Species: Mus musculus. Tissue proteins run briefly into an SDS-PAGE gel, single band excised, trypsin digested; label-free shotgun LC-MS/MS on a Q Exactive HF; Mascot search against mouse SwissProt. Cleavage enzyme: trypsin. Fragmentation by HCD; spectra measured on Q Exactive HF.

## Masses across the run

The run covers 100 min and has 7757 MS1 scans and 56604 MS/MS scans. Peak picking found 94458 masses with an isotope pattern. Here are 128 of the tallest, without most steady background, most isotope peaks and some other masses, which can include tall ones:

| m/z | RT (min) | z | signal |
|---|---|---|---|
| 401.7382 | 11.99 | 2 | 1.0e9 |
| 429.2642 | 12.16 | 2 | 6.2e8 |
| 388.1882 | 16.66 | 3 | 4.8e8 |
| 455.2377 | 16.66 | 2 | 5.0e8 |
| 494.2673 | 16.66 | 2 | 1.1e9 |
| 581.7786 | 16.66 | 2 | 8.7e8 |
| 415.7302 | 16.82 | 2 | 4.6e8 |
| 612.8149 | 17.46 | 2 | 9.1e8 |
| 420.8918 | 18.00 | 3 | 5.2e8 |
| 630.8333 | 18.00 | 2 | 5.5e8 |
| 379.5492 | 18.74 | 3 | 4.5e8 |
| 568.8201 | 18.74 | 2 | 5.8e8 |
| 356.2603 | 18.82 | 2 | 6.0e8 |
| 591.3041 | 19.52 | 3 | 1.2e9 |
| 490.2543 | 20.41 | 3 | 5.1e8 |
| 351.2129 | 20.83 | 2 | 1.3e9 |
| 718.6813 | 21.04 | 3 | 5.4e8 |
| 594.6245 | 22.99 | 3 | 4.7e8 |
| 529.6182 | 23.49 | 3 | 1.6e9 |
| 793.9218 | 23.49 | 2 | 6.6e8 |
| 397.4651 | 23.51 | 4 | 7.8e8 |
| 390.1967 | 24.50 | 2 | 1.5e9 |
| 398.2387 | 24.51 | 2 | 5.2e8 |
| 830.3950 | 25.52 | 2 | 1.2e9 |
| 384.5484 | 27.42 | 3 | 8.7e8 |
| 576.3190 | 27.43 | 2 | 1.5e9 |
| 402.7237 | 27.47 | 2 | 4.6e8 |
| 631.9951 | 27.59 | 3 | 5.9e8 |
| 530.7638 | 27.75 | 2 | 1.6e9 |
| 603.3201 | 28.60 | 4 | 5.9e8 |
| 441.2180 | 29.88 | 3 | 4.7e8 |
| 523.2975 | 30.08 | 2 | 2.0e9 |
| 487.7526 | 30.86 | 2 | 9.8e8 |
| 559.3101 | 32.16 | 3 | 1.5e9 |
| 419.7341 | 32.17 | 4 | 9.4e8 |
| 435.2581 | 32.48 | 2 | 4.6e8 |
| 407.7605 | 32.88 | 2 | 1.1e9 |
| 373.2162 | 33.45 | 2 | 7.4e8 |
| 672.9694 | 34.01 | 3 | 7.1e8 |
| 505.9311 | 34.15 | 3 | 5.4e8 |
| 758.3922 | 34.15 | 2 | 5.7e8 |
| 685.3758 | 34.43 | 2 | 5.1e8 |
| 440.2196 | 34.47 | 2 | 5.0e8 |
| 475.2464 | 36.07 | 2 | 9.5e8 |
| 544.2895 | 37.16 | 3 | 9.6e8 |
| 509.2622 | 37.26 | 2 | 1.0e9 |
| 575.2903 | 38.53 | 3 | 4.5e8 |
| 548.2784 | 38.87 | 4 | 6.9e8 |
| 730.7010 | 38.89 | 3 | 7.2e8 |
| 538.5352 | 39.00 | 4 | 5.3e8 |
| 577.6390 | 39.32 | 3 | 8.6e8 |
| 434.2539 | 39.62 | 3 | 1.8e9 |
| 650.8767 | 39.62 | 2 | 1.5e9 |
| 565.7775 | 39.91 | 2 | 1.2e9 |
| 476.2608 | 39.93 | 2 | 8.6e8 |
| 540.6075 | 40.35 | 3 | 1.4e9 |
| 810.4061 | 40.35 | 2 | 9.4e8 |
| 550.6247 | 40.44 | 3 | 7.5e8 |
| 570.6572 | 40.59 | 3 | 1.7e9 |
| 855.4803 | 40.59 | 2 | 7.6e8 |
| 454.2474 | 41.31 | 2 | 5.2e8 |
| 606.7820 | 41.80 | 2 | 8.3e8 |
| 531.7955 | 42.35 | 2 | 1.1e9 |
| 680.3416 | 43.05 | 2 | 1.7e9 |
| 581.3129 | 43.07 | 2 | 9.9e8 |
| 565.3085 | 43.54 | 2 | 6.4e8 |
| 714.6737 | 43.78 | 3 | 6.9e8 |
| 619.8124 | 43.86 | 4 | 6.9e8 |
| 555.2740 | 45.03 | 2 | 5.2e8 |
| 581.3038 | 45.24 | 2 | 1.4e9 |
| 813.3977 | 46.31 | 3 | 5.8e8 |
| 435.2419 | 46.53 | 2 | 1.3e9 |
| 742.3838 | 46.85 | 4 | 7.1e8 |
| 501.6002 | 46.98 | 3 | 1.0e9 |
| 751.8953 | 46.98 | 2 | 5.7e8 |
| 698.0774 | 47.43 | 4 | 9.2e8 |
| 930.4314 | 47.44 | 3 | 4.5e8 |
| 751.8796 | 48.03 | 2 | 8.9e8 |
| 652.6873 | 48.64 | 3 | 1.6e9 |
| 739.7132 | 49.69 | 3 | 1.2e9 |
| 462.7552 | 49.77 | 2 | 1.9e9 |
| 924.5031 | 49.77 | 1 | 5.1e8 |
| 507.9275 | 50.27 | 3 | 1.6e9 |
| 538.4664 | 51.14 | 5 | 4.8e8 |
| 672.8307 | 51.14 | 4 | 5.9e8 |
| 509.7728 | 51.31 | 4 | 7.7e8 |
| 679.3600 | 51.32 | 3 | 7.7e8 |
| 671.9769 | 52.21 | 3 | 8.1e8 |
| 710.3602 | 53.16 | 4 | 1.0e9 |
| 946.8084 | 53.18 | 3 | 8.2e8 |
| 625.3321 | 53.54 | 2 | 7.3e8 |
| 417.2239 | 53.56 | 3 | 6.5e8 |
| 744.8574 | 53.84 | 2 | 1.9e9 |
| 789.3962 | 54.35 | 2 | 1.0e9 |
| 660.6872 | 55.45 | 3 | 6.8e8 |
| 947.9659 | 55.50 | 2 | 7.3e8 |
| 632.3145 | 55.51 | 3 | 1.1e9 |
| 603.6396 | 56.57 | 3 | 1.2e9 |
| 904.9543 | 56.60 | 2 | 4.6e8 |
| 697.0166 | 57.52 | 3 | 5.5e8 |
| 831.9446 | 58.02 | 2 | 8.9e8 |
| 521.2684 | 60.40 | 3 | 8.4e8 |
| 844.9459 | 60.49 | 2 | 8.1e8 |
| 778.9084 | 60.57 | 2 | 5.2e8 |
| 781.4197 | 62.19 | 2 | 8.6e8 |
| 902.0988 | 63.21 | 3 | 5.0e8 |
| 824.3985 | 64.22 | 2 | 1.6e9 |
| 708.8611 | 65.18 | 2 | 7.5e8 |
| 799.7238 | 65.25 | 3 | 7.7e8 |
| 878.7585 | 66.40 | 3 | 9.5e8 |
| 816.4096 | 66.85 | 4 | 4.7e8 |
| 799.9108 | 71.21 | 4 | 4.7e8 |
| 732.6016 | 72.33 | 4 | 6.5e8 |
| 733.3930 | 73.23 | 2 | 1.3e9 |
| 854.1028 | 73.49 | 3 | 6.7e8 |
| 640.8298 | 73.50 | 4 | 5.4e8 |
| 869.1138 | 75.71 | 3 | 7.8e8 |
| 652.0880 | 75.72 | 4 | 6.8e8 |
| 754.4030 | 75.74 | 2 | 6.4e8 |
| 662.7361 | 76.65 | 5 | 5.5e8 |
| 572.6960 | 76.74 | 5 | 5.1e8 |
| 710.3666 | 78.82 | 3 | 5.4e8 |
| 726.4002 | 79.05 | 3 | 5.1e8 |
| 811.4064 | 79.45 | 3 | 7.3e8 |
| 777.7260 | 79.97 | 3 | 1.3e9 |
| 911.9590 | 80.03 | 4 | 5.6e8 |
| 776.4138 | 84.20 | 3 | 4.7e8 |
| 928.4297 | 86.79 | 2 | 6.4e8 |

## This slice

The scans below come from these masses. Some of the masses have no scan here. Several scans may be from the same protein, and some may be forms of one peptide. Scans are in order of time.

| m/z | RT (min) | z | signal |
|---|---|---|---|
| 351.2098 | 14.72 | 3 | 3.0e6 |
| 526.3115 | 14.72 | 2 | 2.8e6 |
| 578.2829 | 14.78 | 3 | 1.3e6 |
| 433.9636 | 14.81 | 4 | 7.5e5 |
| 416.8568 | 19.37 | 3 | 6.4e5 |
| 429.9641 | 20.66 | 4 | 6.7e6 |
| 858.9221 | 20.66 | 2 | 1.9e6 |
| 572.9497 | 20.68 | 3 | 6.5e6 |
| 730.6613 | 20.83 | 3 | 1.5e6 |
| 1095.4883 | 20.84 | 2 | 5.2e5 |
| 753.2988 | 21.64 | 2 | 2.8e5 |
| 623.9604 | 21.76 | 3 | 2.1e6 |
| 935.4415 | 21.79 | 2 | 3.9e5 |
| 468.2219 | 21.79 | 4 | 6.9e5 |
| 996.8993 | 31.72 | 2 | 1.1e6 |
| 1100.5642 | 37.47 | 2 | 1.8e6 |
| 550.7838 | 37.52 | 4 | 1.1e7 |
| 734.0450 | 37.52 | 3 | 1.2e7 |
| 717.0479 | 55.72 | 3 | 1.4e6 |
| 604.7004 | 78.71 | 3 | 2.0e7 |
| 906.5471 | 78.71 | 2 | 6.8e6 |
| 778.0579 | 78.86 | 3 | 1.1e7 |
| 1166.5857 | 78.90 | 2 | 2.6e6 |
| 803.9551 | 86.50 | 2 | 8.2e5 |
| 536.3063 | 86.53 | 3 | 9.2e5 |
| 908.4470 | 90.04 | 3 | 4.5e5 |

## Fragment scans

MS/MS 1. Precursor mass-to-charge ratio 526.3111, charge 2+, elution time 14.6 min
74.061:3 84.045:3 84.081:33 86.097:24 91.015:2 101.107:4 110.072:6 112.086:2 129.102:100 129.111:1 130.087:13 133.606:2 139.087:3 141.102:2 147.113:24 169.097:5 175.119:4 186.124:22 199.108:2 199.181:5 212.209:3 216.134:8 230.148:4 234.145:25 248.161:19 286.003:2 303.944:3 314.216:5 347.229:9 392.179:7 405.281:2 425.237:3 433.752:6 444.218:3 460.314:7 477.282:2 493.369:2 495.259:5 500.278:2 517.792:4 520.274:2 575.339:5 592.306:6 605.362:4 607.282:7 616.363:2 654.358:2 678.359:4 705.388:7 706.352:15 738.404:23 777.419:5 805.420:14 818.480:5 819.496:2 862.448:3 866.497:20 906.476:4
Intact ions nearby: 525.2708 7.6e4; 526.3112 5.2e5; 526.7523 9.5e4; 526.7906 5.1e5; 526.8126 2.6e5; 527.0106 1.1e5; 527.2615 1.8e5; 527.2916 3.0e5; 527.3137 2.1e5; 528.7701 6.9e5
Ions assigned:
84.08 immonium K-NH3
86.10 immonium L/I
101.11 immonium K
129.10 y1-H2O
130.09 y1-NH3
147.11 y1
169.10 b2-NH3
186.12 b2
216.13 y2-H2O
234.15 y2
314.22 b3
347.23 y3
392.18 int. YDI
425.24 y7-NH3++
433.75 y7++
460.31 y4
477.28 b4
517.79 parent-NH3++
520.27 int. KYDI
575.34 y5
592.31 b5
705.39 b6
738.40 y6
818.48 b7
866.50 y7
First choice: GKKYDIISK
Estimated confidence: 99%
From: Titin (Ttn, A2ASS6)

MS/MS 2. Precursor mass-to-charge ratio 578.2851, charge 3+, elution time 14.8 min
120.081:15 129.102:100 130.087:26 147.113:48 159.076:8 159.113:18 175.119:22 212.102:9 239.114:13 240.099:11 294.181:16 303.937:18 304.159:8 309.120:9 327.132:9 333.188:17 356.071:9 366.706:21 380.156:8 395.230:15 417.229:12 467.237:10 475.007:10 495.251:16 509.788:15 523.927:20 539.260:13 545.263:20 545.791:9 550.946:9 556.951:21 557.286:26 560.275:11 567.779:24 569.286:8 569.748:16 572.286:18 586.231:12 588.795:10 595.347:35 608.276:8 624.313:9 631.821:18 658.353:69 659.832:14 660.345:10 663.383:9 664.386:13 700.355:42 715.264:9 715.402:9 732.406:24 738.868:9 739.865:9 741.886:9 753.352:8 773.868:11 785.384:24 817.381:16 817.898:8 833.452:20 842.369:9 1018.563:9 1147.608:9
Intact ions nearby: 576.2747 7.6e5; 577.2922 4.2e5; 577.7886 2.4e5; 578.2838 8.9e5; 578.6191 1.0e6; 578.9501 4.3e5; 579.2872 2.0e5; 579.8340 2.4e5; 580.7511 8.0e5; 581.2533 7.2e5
Ions assigned:
120.08 immonium F
129.10 y1-H2O
130.09 y1-NH3
147.11 y1
159.11 a2
294.18 y2
366.71 y6++
395.23 y3
417.23 y7++
467.24 y12+++
509.79 y9++
556.95 parent-CH4SO+++
557.29 parent-CH4SO+++ 13C
569.75 b10++
572.29 parent-H2O+++
586.23 b5
595.35 y5
631.82 y11++
700.36 y12++
715.26 b6
732.41 y6
773.87 y13++
785.38 y14-CH4SO++
817.38 y14++
833.45 y7
1018.56 y9
1147.61 y10
First choice: VSM[Oxidation]HDEGKTHSITFK
Estimated confidence: 99%
From: Titin (Ttn, A2ASS6)

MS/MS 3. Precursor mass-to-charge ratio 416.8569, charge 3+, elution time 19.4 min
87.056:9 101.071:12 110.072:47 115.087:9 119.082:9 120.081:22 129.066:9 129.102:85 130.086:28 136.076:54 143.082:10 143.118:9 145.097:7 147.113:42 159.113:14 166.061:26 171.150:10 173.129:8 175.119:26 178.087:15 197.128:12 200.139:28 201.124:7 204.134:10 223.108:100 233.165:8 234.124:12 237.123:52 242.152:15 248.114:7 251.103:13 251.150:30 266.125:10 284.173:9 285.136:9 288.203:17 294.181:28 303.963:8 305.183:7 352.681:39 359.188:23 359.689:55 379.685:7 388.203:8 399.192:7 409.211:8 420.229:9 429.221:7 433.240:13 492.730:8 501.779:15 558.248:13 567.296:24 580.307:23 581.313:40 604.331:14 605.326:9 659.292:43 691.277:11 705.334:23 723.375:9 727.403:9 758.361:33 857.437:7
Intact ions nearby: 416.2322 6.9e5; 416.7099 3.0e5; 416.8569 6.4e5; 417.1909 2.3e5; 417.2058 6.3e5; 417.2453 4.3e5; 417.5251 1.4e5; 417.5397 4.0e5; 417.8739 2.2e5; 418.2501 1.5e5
Ions assigned:
120.08 immonium F
129.10 y1-H2O
130.09 y1-NH3
136.08 immonium Y
147.11 y1
237.12 a2
294.18 y2
409.21 y3
492.73 y8++
723.38 y6
First choice: TYTC[Carbamidomethyl]DAKDFK
Estimated confidence: 99%
From: Titin (Ttn, A2ASS6)

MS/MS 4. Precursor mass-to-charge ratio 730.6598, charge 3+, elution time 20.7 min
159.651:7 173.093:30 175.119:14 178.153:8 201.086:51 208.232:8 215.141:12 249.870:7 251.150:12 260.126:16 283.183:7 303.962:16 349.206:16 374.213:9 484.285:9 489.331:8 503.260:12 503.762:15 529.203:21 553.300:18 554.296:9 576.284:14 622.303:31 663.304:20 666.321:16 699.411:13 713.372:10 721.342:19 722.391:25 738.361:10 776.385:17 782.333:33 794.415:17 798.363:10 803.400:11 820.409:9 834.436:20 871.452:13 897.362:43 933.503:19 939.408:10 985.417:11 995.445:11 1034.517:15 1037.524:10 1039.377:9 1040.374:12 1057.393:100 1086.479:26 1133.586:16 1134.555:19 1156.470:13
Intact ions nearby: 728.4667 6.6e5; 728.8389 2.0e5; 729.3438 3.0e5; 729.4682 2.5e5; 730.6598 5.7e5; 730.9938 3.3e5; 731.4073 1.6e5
Ions assigned:
173.09 a2
201.09 b2
349.21 y3
529.20 y9++
622.30 y6
782.33 y7
871.45 b8
897.36 y8
995.45 y17++
1034.52 b9
1039.38 y9-H2O
1040.37 y9-NH3
1057.39 y9
1133.59 b10
1156.47 y10
First choice: AELKDKGEYVC[Carbamidomethyl]DC[Carbamidomethyl]GTDTTK
Estimated confidence: 90%
From: Titin (Ttn, A2ASS6)

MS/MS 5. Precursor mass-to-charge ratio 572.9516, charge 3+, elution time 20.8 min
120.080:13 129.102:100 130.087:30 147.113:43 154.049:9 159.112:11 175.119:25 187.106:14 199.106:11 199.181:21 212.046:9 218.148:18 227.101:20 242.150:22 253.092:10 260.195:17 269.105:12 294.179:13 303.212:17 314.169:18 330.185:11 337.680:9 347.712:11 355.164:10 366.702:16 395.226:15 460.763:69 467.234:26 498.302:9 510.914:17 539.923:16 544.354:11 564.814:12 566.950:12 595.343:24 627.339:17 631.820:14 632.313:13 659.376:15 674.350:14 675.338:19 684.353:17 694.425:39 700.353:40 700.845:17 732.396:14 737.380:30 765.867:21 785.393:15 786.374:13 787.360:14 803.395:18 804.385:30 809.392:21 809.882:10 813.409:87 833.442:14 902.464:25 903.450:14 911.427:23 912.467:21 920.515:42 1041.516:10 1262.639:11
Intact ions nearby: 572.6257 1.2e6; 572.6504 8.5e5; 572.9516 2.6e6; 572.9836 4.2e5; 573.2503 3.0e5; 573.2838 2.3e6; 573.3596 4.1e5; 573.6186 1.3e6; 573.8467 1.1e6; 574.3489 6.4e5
Relative to scan 2, this peptide measures about 16.00 Da lighter. Recurring here: that scan's y3, y5, y6, y6++, y7, y11++, y12++ and y12+++. Shifted by that mass, divided by the ion's charge: scan 2's y13++ to 765.87, y14++ to 809.39.
Ions assigned:
120.08 immonium F
129.10 y1-H2O
130.09 y1-NH3
147.11 y1
159.11 a2
187.11 b2
294.18 y2
366.70 y6++
395.23 y3
467.23 y12+++
510.91 y13+++
539.92 y14+++
566.95 parent-H2O+++
595.34 y5
631.82 y11++
700.35 y12++
732.40 y6
765.87 y13++
809.39 y14++
833.44 y7
1262.64 y11
First choice: VSMHDEGKTHSITFK
Estimated confidence: 99%
From: Titin (Ttn, A2ASS6)

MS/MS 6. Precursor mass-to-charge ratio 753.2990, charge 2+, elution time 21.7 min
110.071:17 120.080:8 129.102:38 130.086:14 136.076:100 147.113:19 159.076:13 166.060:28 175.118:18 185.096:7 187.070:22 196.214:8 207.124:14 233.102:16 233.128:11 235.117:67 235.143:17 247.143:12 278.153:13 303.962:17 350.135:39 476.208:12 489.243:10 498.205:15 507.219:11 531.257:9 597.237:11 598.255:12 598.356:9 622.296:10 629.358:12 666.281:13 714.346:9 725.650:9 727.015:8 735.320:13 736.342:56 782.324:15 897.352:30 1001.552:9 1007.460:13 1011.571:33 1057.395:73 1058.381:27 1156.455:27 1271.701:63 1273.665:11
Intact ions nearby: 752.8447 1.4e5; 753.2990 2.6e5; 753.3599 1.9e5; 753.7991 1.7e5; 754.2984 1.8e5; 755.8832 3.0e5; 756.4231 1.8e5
Against scan 4, the neutral mass is about 684.37 Da lighter. The peaks in common include scan 4's y6, y7, y8, y9 and y10. Moved by the same mass: that scan's b9 to 350.14 (b3 here).
Ions assigned:
129.10 y1-H2O
130.09 y1-NH3
136.08 immonium Y
147.11 y1
159.08 a2
187.07 b2
350.14 b3
622.30 y6
782.32 y7
897.35 y8
1057.40 y9
1156.46 y10
First choice: GEYVC[Carbamidomethyl]DC[Carbamidomethyl]GTDTTK
Estimated confidence: 99%
From: Titin (Ttn, A2ASS6)

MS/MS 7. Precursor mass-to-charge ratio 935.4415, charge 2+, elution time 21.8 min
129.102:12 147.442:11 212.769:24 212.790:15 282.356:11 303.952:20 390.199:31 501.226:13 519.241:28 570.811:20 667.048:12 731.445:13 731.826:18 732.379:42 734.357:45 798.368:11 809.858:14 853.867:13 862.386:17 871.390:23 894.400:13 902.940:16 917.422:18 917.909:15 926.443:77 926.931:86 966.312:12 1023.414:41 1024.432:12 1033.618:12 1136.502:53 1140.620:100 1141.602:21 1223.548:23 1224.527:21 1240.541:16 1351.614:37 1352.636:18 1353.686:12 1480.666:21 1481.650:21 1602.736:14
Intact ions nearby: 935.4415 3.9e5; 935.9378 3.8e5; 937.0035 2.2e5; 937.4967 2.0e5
Ions assigned:
129.10 y1-H2O
390.20 y3
501.23 y4-H2O
519.24 y4
731.83 b12-H2O++
734.36 b6
853.87 b14-NH3++
862.39 b14++
926.44 parent-H2O++
926.93 parent-NH3++
1023.41 b8
1136.50 b9
1223.55 b10
1351.61 b11
1480.67 b12
First choice: ETARFEC[Carbamidomethyl]EISKENEK
Estimated confidence: 90%
From: Titin (Ttn, A2ASS6)

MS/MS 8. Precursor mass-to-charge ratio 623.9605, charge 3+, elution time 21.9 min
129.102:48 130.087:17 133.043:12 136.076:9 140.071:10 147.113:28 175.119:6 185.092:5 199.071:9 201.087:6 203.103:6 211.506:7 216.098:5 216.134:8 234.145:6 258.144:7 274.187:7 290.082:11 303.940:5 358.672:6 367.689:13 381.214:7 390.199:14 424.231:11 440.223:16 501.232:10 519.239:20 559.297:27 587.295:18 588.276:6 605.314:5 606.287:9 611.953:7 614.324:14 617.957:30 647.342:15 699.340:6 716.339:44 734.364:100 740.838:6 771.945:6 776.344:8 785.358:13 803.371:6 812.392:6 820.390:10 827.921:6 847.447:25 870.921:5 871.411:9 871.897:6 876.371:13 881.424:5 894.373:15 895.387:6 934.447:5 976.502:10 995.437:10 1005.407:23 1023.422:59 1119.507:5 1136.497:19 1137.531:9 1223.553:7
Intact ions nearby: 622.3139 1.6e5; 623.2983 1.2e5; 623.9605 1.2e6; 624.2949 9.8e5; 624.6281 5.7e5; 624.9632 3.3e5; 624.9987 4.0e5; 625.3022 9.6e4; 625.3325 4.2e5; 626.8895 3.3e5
The same neutral mass as scan 7, in a different charge state and at about the same time. The peaks in common include that scan's b8, b9, b10, y3 and y4.
Ions assigned:
129.10 y1-H2O
130.09 y1-NH3
133.04 immonium C(cam)
147.11 y1
203.10 a2
216.13 int. SK
258.14 y2-H2O
290.08 int. EC[Carbamidomethyl]
358.67 b6-H2O++
367.69 y6++
390.20 y3
424.23 y7++
440.22 b4-H2O
501.23 y4-H2O
519.24 y4
587.30 b5-H2O
588.28 b5-NH3
605.31 b5
617.96 parent-H2O+++
647.34 y5
716.34 b6-H2O
734.36 y6
740.84 b12++
776.34 y12-NH3++
820.39 y13++
847.45 y7
870.92 y14++
876.37 b7-H2O
894.37 b7
976.50 y8
1005.41 b8-H2O
1023.42 b8
1119.51 y9-NH3
1136.50 b9
1223.55 b10
First choice: ETARFEC[Carbamidomethyl]EISKENEK
Estimated confidence: 99%
From: Titin (Ttn, A2ASS6)

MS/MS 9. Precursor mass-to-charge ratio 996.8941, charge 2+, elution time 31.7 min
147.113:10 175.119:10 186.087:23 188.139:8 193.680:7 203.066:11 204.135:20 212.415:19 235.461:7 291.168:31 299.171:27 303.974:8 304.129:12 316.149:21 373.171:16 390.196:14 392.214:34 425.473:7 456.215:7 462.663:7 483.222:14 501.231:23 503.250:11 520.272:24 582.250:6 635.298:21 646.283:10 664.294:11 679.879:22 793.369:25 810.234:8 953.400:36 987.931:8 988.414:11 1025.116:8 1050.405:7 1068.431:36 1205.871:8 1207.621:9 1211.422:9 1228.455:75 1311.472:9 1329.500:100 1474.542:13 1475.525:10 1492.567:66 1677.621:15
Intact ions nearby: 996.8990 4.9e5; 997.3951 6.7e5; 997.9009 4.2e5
Ions assigned:
147.11 y1
186.09 int. GQ
203.07 b2
204.14 y2
291.17 y3
299.17 int. IGQ
316.15 b3
373.17 b4
392.21 y4
483.22 b5-H2O
501.23 b5
503.25 y5-NH3
520.27 y5
635.30 y6
646.28 b6-H2O
664.29 b6
793.37 y8
953.40 y9
1050.41 y10-H2O
1068.43 y10
1211.42 y11-NH3
1228.46 y11
1329.50 y12
1492.57 y13
First choice: SDIGQYTC[Carbamidomethyl]DC[Carbamidomethyl]GTDQTSGK
Estimated confidence: 90%
From: Titin (Ttn, A2ASS6)

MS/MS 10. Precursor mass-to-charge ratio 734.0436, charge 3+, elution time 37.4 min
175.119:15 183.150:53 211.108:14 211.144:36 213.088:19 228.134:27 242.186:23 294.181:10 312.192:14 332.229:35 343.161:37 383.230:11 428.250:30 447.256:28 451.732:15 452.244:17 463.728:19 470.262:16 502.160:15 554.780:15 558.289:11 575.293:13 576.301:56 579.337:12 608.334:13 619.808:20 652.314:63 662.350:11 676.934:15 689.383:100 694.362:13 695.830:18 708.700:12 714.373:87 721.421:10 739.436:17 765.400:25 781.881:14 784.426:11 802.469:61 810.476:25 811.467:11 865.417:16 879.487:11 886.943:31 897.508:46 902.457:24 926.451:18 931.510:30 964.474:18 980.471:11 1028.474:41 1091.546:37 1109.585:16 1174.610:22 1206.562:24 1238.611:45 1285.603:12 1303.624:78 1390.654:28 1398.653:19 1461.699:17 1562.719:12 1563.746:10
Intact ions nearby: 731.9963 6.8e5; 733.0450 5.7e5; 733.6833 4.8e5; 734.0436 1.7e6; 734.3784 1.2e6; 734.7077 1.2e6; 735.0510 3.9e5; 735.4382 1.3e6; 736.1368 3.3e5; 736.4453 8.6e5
Ions assigned:
183.15 int. PL-CO
211.14 int. PL
213.09 int. PD
242.19 b2
294.18 int. PLT-H2O
312.19 int. PLT
332.23 y3
383.23 int. PLTA
428.25 b4
447.26 y4
470.26 int. PLTAS
502.16 int. PDC[Carbamidomethyl]E
558.29 y5-H2O
576.30 y5
652.31 y11++
689.38 y6
695.83 y12++
721.42 b7-H2O
739.44 b7
781.88 y14++
802.47 y7
810.48 b8
879.49 b9-H2O
886.94 y16++
897.51 b9
931.51 y8
1091.55 y9
1109.59 b11
1206.56 y10
1285.60 y11-H2O
1303.62 y11
1390.65 y12
1398.65 b13
1461.70 y13
First choice: LKGEPLTASPDC[Carbamidomethyl]EIIEDGKK
Estimated confidence: 99%
From: Titin (Ttn, A2ASS6)

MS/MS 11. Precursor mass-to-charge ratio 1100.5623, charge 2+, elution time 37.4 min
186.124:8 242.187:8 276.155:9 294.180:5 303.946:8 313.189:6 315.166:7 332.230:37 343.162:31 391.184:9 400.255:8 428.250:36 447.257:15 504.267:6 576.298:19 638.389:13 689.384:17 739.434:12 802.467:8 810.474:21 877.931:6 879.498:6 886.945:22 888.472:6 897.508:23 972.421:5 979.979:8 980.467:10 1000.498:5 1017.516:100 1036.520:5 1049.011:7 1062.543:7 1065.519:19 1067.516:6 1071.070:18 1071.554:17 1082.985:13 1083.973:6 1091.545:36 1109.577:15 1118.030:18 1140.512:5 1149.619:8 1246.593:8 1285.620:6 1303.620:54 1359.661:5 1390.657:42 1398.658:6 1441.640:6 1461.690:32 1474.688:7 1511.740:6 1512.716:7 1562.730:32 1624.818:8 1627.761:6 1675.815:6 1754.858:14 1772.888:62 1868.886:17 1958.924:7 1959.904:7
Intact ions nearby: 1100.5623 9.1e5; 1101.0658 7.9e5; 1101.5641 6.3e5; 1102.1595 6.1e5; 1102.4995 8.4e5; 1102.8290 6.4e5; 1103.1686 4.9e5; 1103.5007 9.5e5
The same neutral mass as scan 10, in a different charge state and at about the same time. Shared peaks include that scan's y5, y6, y7, y9, y11, y12, y13 and y16++.
Ions assigned:
186.12 int. KG
242.19 b2
315.17 int. KGE
332.23 y3
400.26 a4
428.25 b4
447.26 y4
576.30 y5
638.39 b6
689.38 y6
739.43 b7
802.47 y7
810.47 b8
877.93 y16-H2O++
879.50 b9-H2O
886.95 y16++
897.51 b9
979.98 y18++
1091.55 y9
1109.58 b11
1285.62 y11-H2O
1303.62 y11
1390.66 y12
1398.66 b13
1461.69 y13
1511.74 b14
1562.73 y14
1624.82 b15
1675.82 y15
1754.86 y16-H2O
1772.89 y16
1868.89 b17
1958.92 y18
First choice: LKGEPLTASPDC[Carbamidomethyl]EIIEDGKK
Estimated confidence: 98%
From: Titin (Ttn, A2ASS6)

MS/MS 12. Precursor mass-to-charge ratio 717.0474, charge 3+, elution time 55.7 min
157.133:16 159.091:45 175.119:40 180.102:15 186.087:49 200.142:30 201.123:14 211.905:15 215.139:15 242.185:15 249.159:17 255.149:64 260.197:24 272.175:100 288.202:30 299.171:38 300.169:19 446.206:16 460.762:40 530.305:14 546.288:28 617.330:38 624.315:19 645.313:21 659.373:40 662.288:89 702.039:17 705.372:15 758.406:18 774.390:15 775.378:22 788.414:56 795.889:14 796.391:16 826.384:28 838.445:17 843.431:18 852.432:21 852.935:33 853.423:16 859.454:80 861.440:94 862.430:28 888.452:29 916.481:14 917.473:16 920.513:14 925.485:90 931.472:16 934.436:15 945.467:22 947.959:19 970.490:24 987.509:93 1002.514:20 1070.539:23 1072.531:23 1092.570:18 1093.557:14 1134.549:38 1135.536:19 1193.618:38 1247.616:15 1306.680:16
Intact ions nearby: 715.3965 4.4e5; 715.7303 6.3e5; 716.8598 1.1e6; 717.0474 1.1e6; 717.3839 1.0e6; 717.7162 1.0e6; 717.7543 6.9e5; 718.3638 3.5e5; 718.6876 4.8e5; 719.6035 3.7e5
Ions assigned:
159.09 immonium W
242.19 y2-H2O
260.20 y2
272.18 a2
300.17 b2
460.76 y7++
843.43 b7
852.43 y15-H2O++
852.94 y15-NH3++
861.44 y15++
916.48 y16-H2O++
920.51 y7
925.49 y16++
945.47 b16++
1092.57 y9
1193.62 y10
1306.68 y11
First choice: WLKGTQEITGDDRFELIK
Estimated confidence: 90%
From: Titin (Ttn, A2ASS6)
Further peaks fit a co-eluting peptide: LDESQAELEAAQK (2+, m/z 716.35): y5 546.29, y6 659.37, y7 788.41, y8 859.45, y9 987.51

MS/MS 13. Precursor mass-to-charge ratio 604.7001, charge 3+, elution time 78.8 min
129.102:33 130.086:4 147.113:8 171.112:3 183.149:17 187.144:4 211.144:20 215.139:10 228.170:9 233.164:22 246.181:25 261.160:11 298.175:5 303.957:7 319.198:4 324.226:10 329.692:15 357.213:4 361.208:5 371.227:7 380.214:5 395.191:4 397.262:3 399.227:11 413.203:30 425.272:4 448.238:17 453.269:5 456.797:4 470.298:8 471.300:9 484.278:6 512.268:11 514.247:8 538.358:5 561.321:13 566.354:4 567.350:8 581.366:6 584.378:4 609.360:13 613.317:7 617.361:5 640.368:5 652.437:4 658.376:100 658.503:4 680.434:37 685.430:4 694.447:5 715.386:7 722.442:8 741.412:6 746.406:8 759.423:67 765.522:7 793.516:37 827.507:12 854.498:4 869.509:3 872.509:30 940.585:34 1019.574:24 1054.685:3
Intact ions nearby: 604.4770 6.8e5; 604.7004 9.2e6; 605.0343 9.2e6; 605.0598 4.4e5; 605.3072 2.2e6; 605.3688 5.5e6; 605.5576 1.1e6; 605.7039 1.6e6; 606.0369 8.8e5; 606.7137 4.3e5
Ions assigned:
129.10 y1-H2O
130.09 y1-NH3
147.11 y1
187.14 int. IT-CO
211.14 b2-NH3
215.14 int. IT
228.17 b2
233.16 int. IF-CO
246.18 y2
261.16 int. IF
298.18 int. PLS
324.23 int. LPL
329.69 y6++
357.21 b3
361.21 y3
371.23 int. KEL
380.21 y7++
397.26 b7++
413.20 int. PLSD
425.27 int. ITPL
448.24 y4
453.27 b4-NH3
470.30 b4
471.30 int. PLIF
512.27 int. PLSDV
561.32 y5
567.35 b5
584.38 int. PLIFI
640.37 y6-H2O
652.44 a6
658.38 y6
680.43 b6
685.43 int. PLIFIT
741.41 y7-H2O
759.42 y7
765.52 a7
793.52 b7
854.50 y8-H2O
872.51 y8
940.59 b8
1019.57 y9
First choice: VKELPLIFITPLSDVK
Estimated confidence: 99%
From: Titin (Ttn, A2ASS6)

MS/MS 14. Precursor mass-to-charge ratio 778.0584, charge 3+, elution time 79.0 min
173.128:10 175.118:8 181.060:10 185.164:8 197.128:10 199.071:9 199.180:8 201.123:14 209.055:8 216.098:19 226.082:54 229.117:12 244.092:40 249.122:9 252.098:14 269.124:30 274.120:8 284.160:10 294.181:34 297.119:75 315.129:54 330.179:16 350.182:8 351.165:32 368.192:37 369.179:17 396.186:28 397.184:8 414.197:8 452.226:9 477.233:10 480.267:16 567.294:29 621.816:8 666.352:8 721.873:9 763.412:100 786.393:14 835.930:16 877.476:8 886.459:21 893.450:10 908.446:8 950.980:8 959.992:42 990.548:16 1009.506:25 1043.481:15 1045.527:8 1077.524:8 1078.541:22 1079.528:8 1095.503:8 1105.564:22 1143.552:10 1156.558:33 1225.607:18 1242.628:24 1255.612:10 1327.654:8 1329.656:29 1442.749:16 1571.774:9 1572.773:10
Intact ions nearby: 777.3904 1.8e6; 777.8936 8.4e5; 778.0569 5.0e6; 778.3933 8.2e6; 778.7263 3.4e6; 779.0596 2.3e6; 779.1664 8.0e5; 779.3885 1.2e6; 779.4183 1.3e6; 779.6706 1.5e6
Ions assigned:
173.13 int. TV-CO
197.13 int. PV
201.12 int. TV
216.10 a2
226.08 b2-H2O
229.12 int. VE
244.09 b2
249.12 int. FT
274.12 int. SW
284.16 int. PVS
294.18 y2
297.12 b3-H2O
315.13 b3
396.19 b4-H2O
414.20 b4
477.23 int. FTVE
567.29 y4
621.82 y10++
666.35 y5
721.87 y12++
763.41 y6
786.39 y13++
835.93 y14++
886.46 y15++
950.98 y16-H2O++
959.99 y16++
990.55 y8
1105.56 y9
1225.61 y10-NH3
1242.63 y10
1329.66 y11
1442.75 y12
1571.77 y13
1572.77 y13 13C
First choice: ENAVFTVELSHDNIPVSWFK
Estimated confidence: 99%
From: Titin (Ttn, A2ASS6)

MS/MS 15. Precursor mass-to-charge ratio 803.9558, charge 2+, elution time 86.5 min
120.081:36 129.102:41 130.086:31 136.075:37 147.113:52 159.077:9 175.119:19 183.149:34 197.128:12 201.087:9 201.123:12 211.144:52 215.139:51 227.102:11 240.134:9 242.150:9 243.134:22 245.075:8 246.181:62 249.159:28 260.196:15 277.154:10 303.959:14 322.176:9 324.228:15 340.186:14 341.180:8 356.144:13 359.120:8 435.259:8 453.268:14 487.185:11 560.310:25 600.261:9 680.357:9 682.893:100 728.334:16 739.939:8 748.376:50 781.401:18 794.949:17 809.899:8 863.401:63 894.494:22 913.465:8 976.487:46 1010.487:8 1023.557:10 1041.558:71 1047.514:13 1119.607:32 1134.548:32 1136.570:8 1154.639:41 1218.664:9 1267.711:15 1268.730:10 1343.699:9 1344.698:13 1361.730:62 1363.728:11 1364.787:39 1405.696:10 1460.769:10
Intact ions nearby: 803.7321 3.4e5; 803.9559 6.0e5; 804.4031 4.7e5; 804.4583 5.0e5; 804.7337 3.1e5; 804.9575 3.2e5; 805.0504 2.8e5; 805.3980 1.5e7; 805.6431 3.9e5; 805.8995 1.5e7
Ions assigned:
120.08 immonium F
129.10 y1-H2O
130.09 y1-NH3
147.11 y1
183.15 int. LP-CO
201.12 int. LS
211.14 int. LP
215.14 a2
243.13 b2
246.18 y2
322.18 b3-H2O
324.23 int. LPL
340.19 b3
435.26 b4-H2O
453.27 b4
680.36 y6
682.89 y12++
781.40 y7
794.95 parent-H2O++
894.49 y8
1023.56 y9-H2O
1041.56 y9
1154.64 y10
1361.73 b12
1364.79 y12
First choice: ELPLIFITPLSDVK, carrying a sodium ion in place of a proton (+21.982 Da) at an undetermined site
Estimated confidence: 90%
From: Titin (Ttn, A2ASS6)

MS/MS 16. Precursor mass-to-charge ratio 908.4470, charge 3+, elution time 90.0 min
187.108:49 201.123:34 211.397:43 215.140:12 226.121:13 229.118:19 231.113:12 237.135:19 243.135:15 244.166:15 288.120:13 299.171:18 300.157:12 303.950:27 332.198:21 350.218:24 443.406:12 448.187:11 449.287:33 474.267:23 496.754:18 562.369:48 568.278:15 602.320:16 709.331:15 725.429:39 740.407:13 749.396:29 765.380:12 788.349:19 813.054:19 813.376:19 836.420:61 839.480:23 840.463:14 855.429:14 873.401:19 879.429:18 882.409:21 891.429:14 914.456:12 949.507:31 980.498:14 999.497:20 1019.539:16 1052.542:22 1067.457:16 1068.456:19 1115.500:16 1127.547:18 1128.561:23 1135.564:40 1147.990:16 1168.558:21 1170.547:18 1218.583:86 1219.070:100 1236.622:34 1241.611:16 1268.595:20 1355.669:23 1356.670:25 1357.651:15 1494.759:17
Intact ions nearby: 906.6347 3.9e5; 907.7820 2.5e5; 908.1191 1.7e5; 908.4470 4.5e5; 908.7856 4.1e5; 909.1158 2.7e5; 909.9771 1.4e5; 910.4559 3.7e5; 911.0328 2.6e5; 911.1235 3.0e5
Ions assigned:
201.12 y2-NH3
237.14 b2
288.12 int. TGE
300.16 int. GEI
332.20 y3
350.22 b3
449.29 b4
474.27 y5
562.37 b5
602.32 y6
725.43 b6
749.40 y7
836.42 y8
839.48 b7
949.51 y9
999.50 b8
1127.55 b9
1135.56 y11
1236.62 y12
1355.67 b11
1356.67 b11 13C
First choice: HVLVLYNC[Carbamidomethyl]QLDMTGEISFQAANAK selected as M+1
Estimated confidence: 80%
Other possibilities: HVLVLYNC[Carbamidomethyl]Q[Deamidated]LDMTGEISFQAANAK (prob. 10%); another sequence or form (prob. 10%)
From: Titin (Ttn, A2ASS6)

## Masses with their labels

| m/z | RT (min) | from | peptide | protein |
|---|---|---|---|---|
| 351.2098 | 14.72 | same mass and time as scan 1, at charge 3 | GKKYDIISK | Ttn |
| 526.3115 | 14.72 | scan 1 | GKKYDIISK | Ttn |
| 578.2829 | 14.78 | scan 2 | VSM[Oxidation]HDEGKTHSITFK | Ttn |
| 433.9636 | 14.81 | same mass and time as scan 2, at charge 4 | VSM[Oxidation]HDEGKTHSITFK | Ttn |
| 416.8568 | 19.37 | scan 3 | TYTC[Carbamidomethyl]DAKDFK | Ttn |
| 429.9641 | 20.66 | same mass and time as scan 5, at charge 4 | VSMHDEGKTHSITFK | Ttn |
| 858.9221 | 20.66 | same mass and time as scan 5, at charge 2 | VSMHDEGKTHSITFK | Ttn |
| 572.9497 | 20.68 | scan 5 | VSMHDEGKTHSITFK | Ttn |
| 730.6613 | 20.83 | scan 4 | AELKDKGEYVC[Carbamidomethyl]DC[Carbamidomethyl]GTDTTK | Ttn |
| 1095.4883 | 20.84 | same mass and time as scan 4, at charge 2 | AELKDKGEYVC[Carbamidomethyl]DC[Carbamidomethyl]GTDTTK | Ttn |
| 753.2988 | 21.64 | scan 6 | GEYVC[Carbamidomethyl]DC[Carbamidomethyl]GTDTTK | Ttn |
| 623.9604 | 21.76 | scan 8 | ETARFEC[Carbamidomethyl]EISKENEK | Ttn |
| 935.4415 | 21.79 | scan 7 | ETARFEC[Carbamidomethyl]EISKENEK | Ttn |
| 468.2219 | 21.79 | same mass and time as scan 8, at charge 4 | ETARFEC[Carbamidomethyl]EISKENEK | Ttn |
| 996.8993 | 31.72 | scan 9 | SDIGQYTC[Carbamidomethyl]DC[Carbamidomethyl]GTDQTSGK | Ttn |
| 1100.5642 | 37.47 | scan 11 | LKGEPLTASPDC[Carbamidomethyl]EIIEDGKK | Ttn |
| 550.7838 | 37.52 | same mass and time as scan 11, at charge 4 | LKGEPLTASPDC[Carbamidomethyl]EIIEDGKK | Ttn |
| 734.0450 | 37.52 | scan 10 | LKGEPLTASPDC[Carbamidomethyl]EIIEDGKK | Ttn |
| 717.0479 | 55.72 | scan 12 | WLKGTQEITGDDRFELIK | Ttn |
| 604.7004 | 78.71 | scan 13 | VKELPLIFITPLSDVK | Ttn |
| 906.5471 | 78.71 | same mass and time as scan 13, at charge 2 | VKELPLIFITPLSDVK | Ttn |
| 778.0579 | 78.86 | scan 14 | ENAVFTVELSHDNIPVSWFK | Ttn |
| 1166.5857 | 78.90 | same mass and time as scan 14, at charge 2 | ENAVFTVELSHDNIPVSWFK | Ttn |
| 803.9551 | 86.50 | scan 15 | ELPLIFITPLSDVK plus a sodium ion in place of a proton (+21.982 Da), site not determined | Ttn |
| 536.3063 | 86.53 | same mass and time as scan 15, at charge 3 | ELPLIFITPLSDVK + a sodium ion in place of a proton (+21.982 Da) (site open) | Ttn |
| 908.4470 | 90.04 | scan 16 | HVLVLYNC[Carbamidomethyl]QLDMTGEISFQAANAK selected as M+1 (uncertain) | Ttn |

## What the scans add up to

- Scans 1, 2, 3, 4, 5, 6, 7, 8, 9, 10, 11, 12, 13, 14, 15 and 16: 13 peptides of Titin (Ttn, A2ASS6). These scans cover residues 13512-13530, 13574-13617, 13624-13639, 13661-13678, 13733-13752, 13763-13777, 13871-13888, 14142-14151, 14178-14192 and 14205-14213 of its 35213 residues.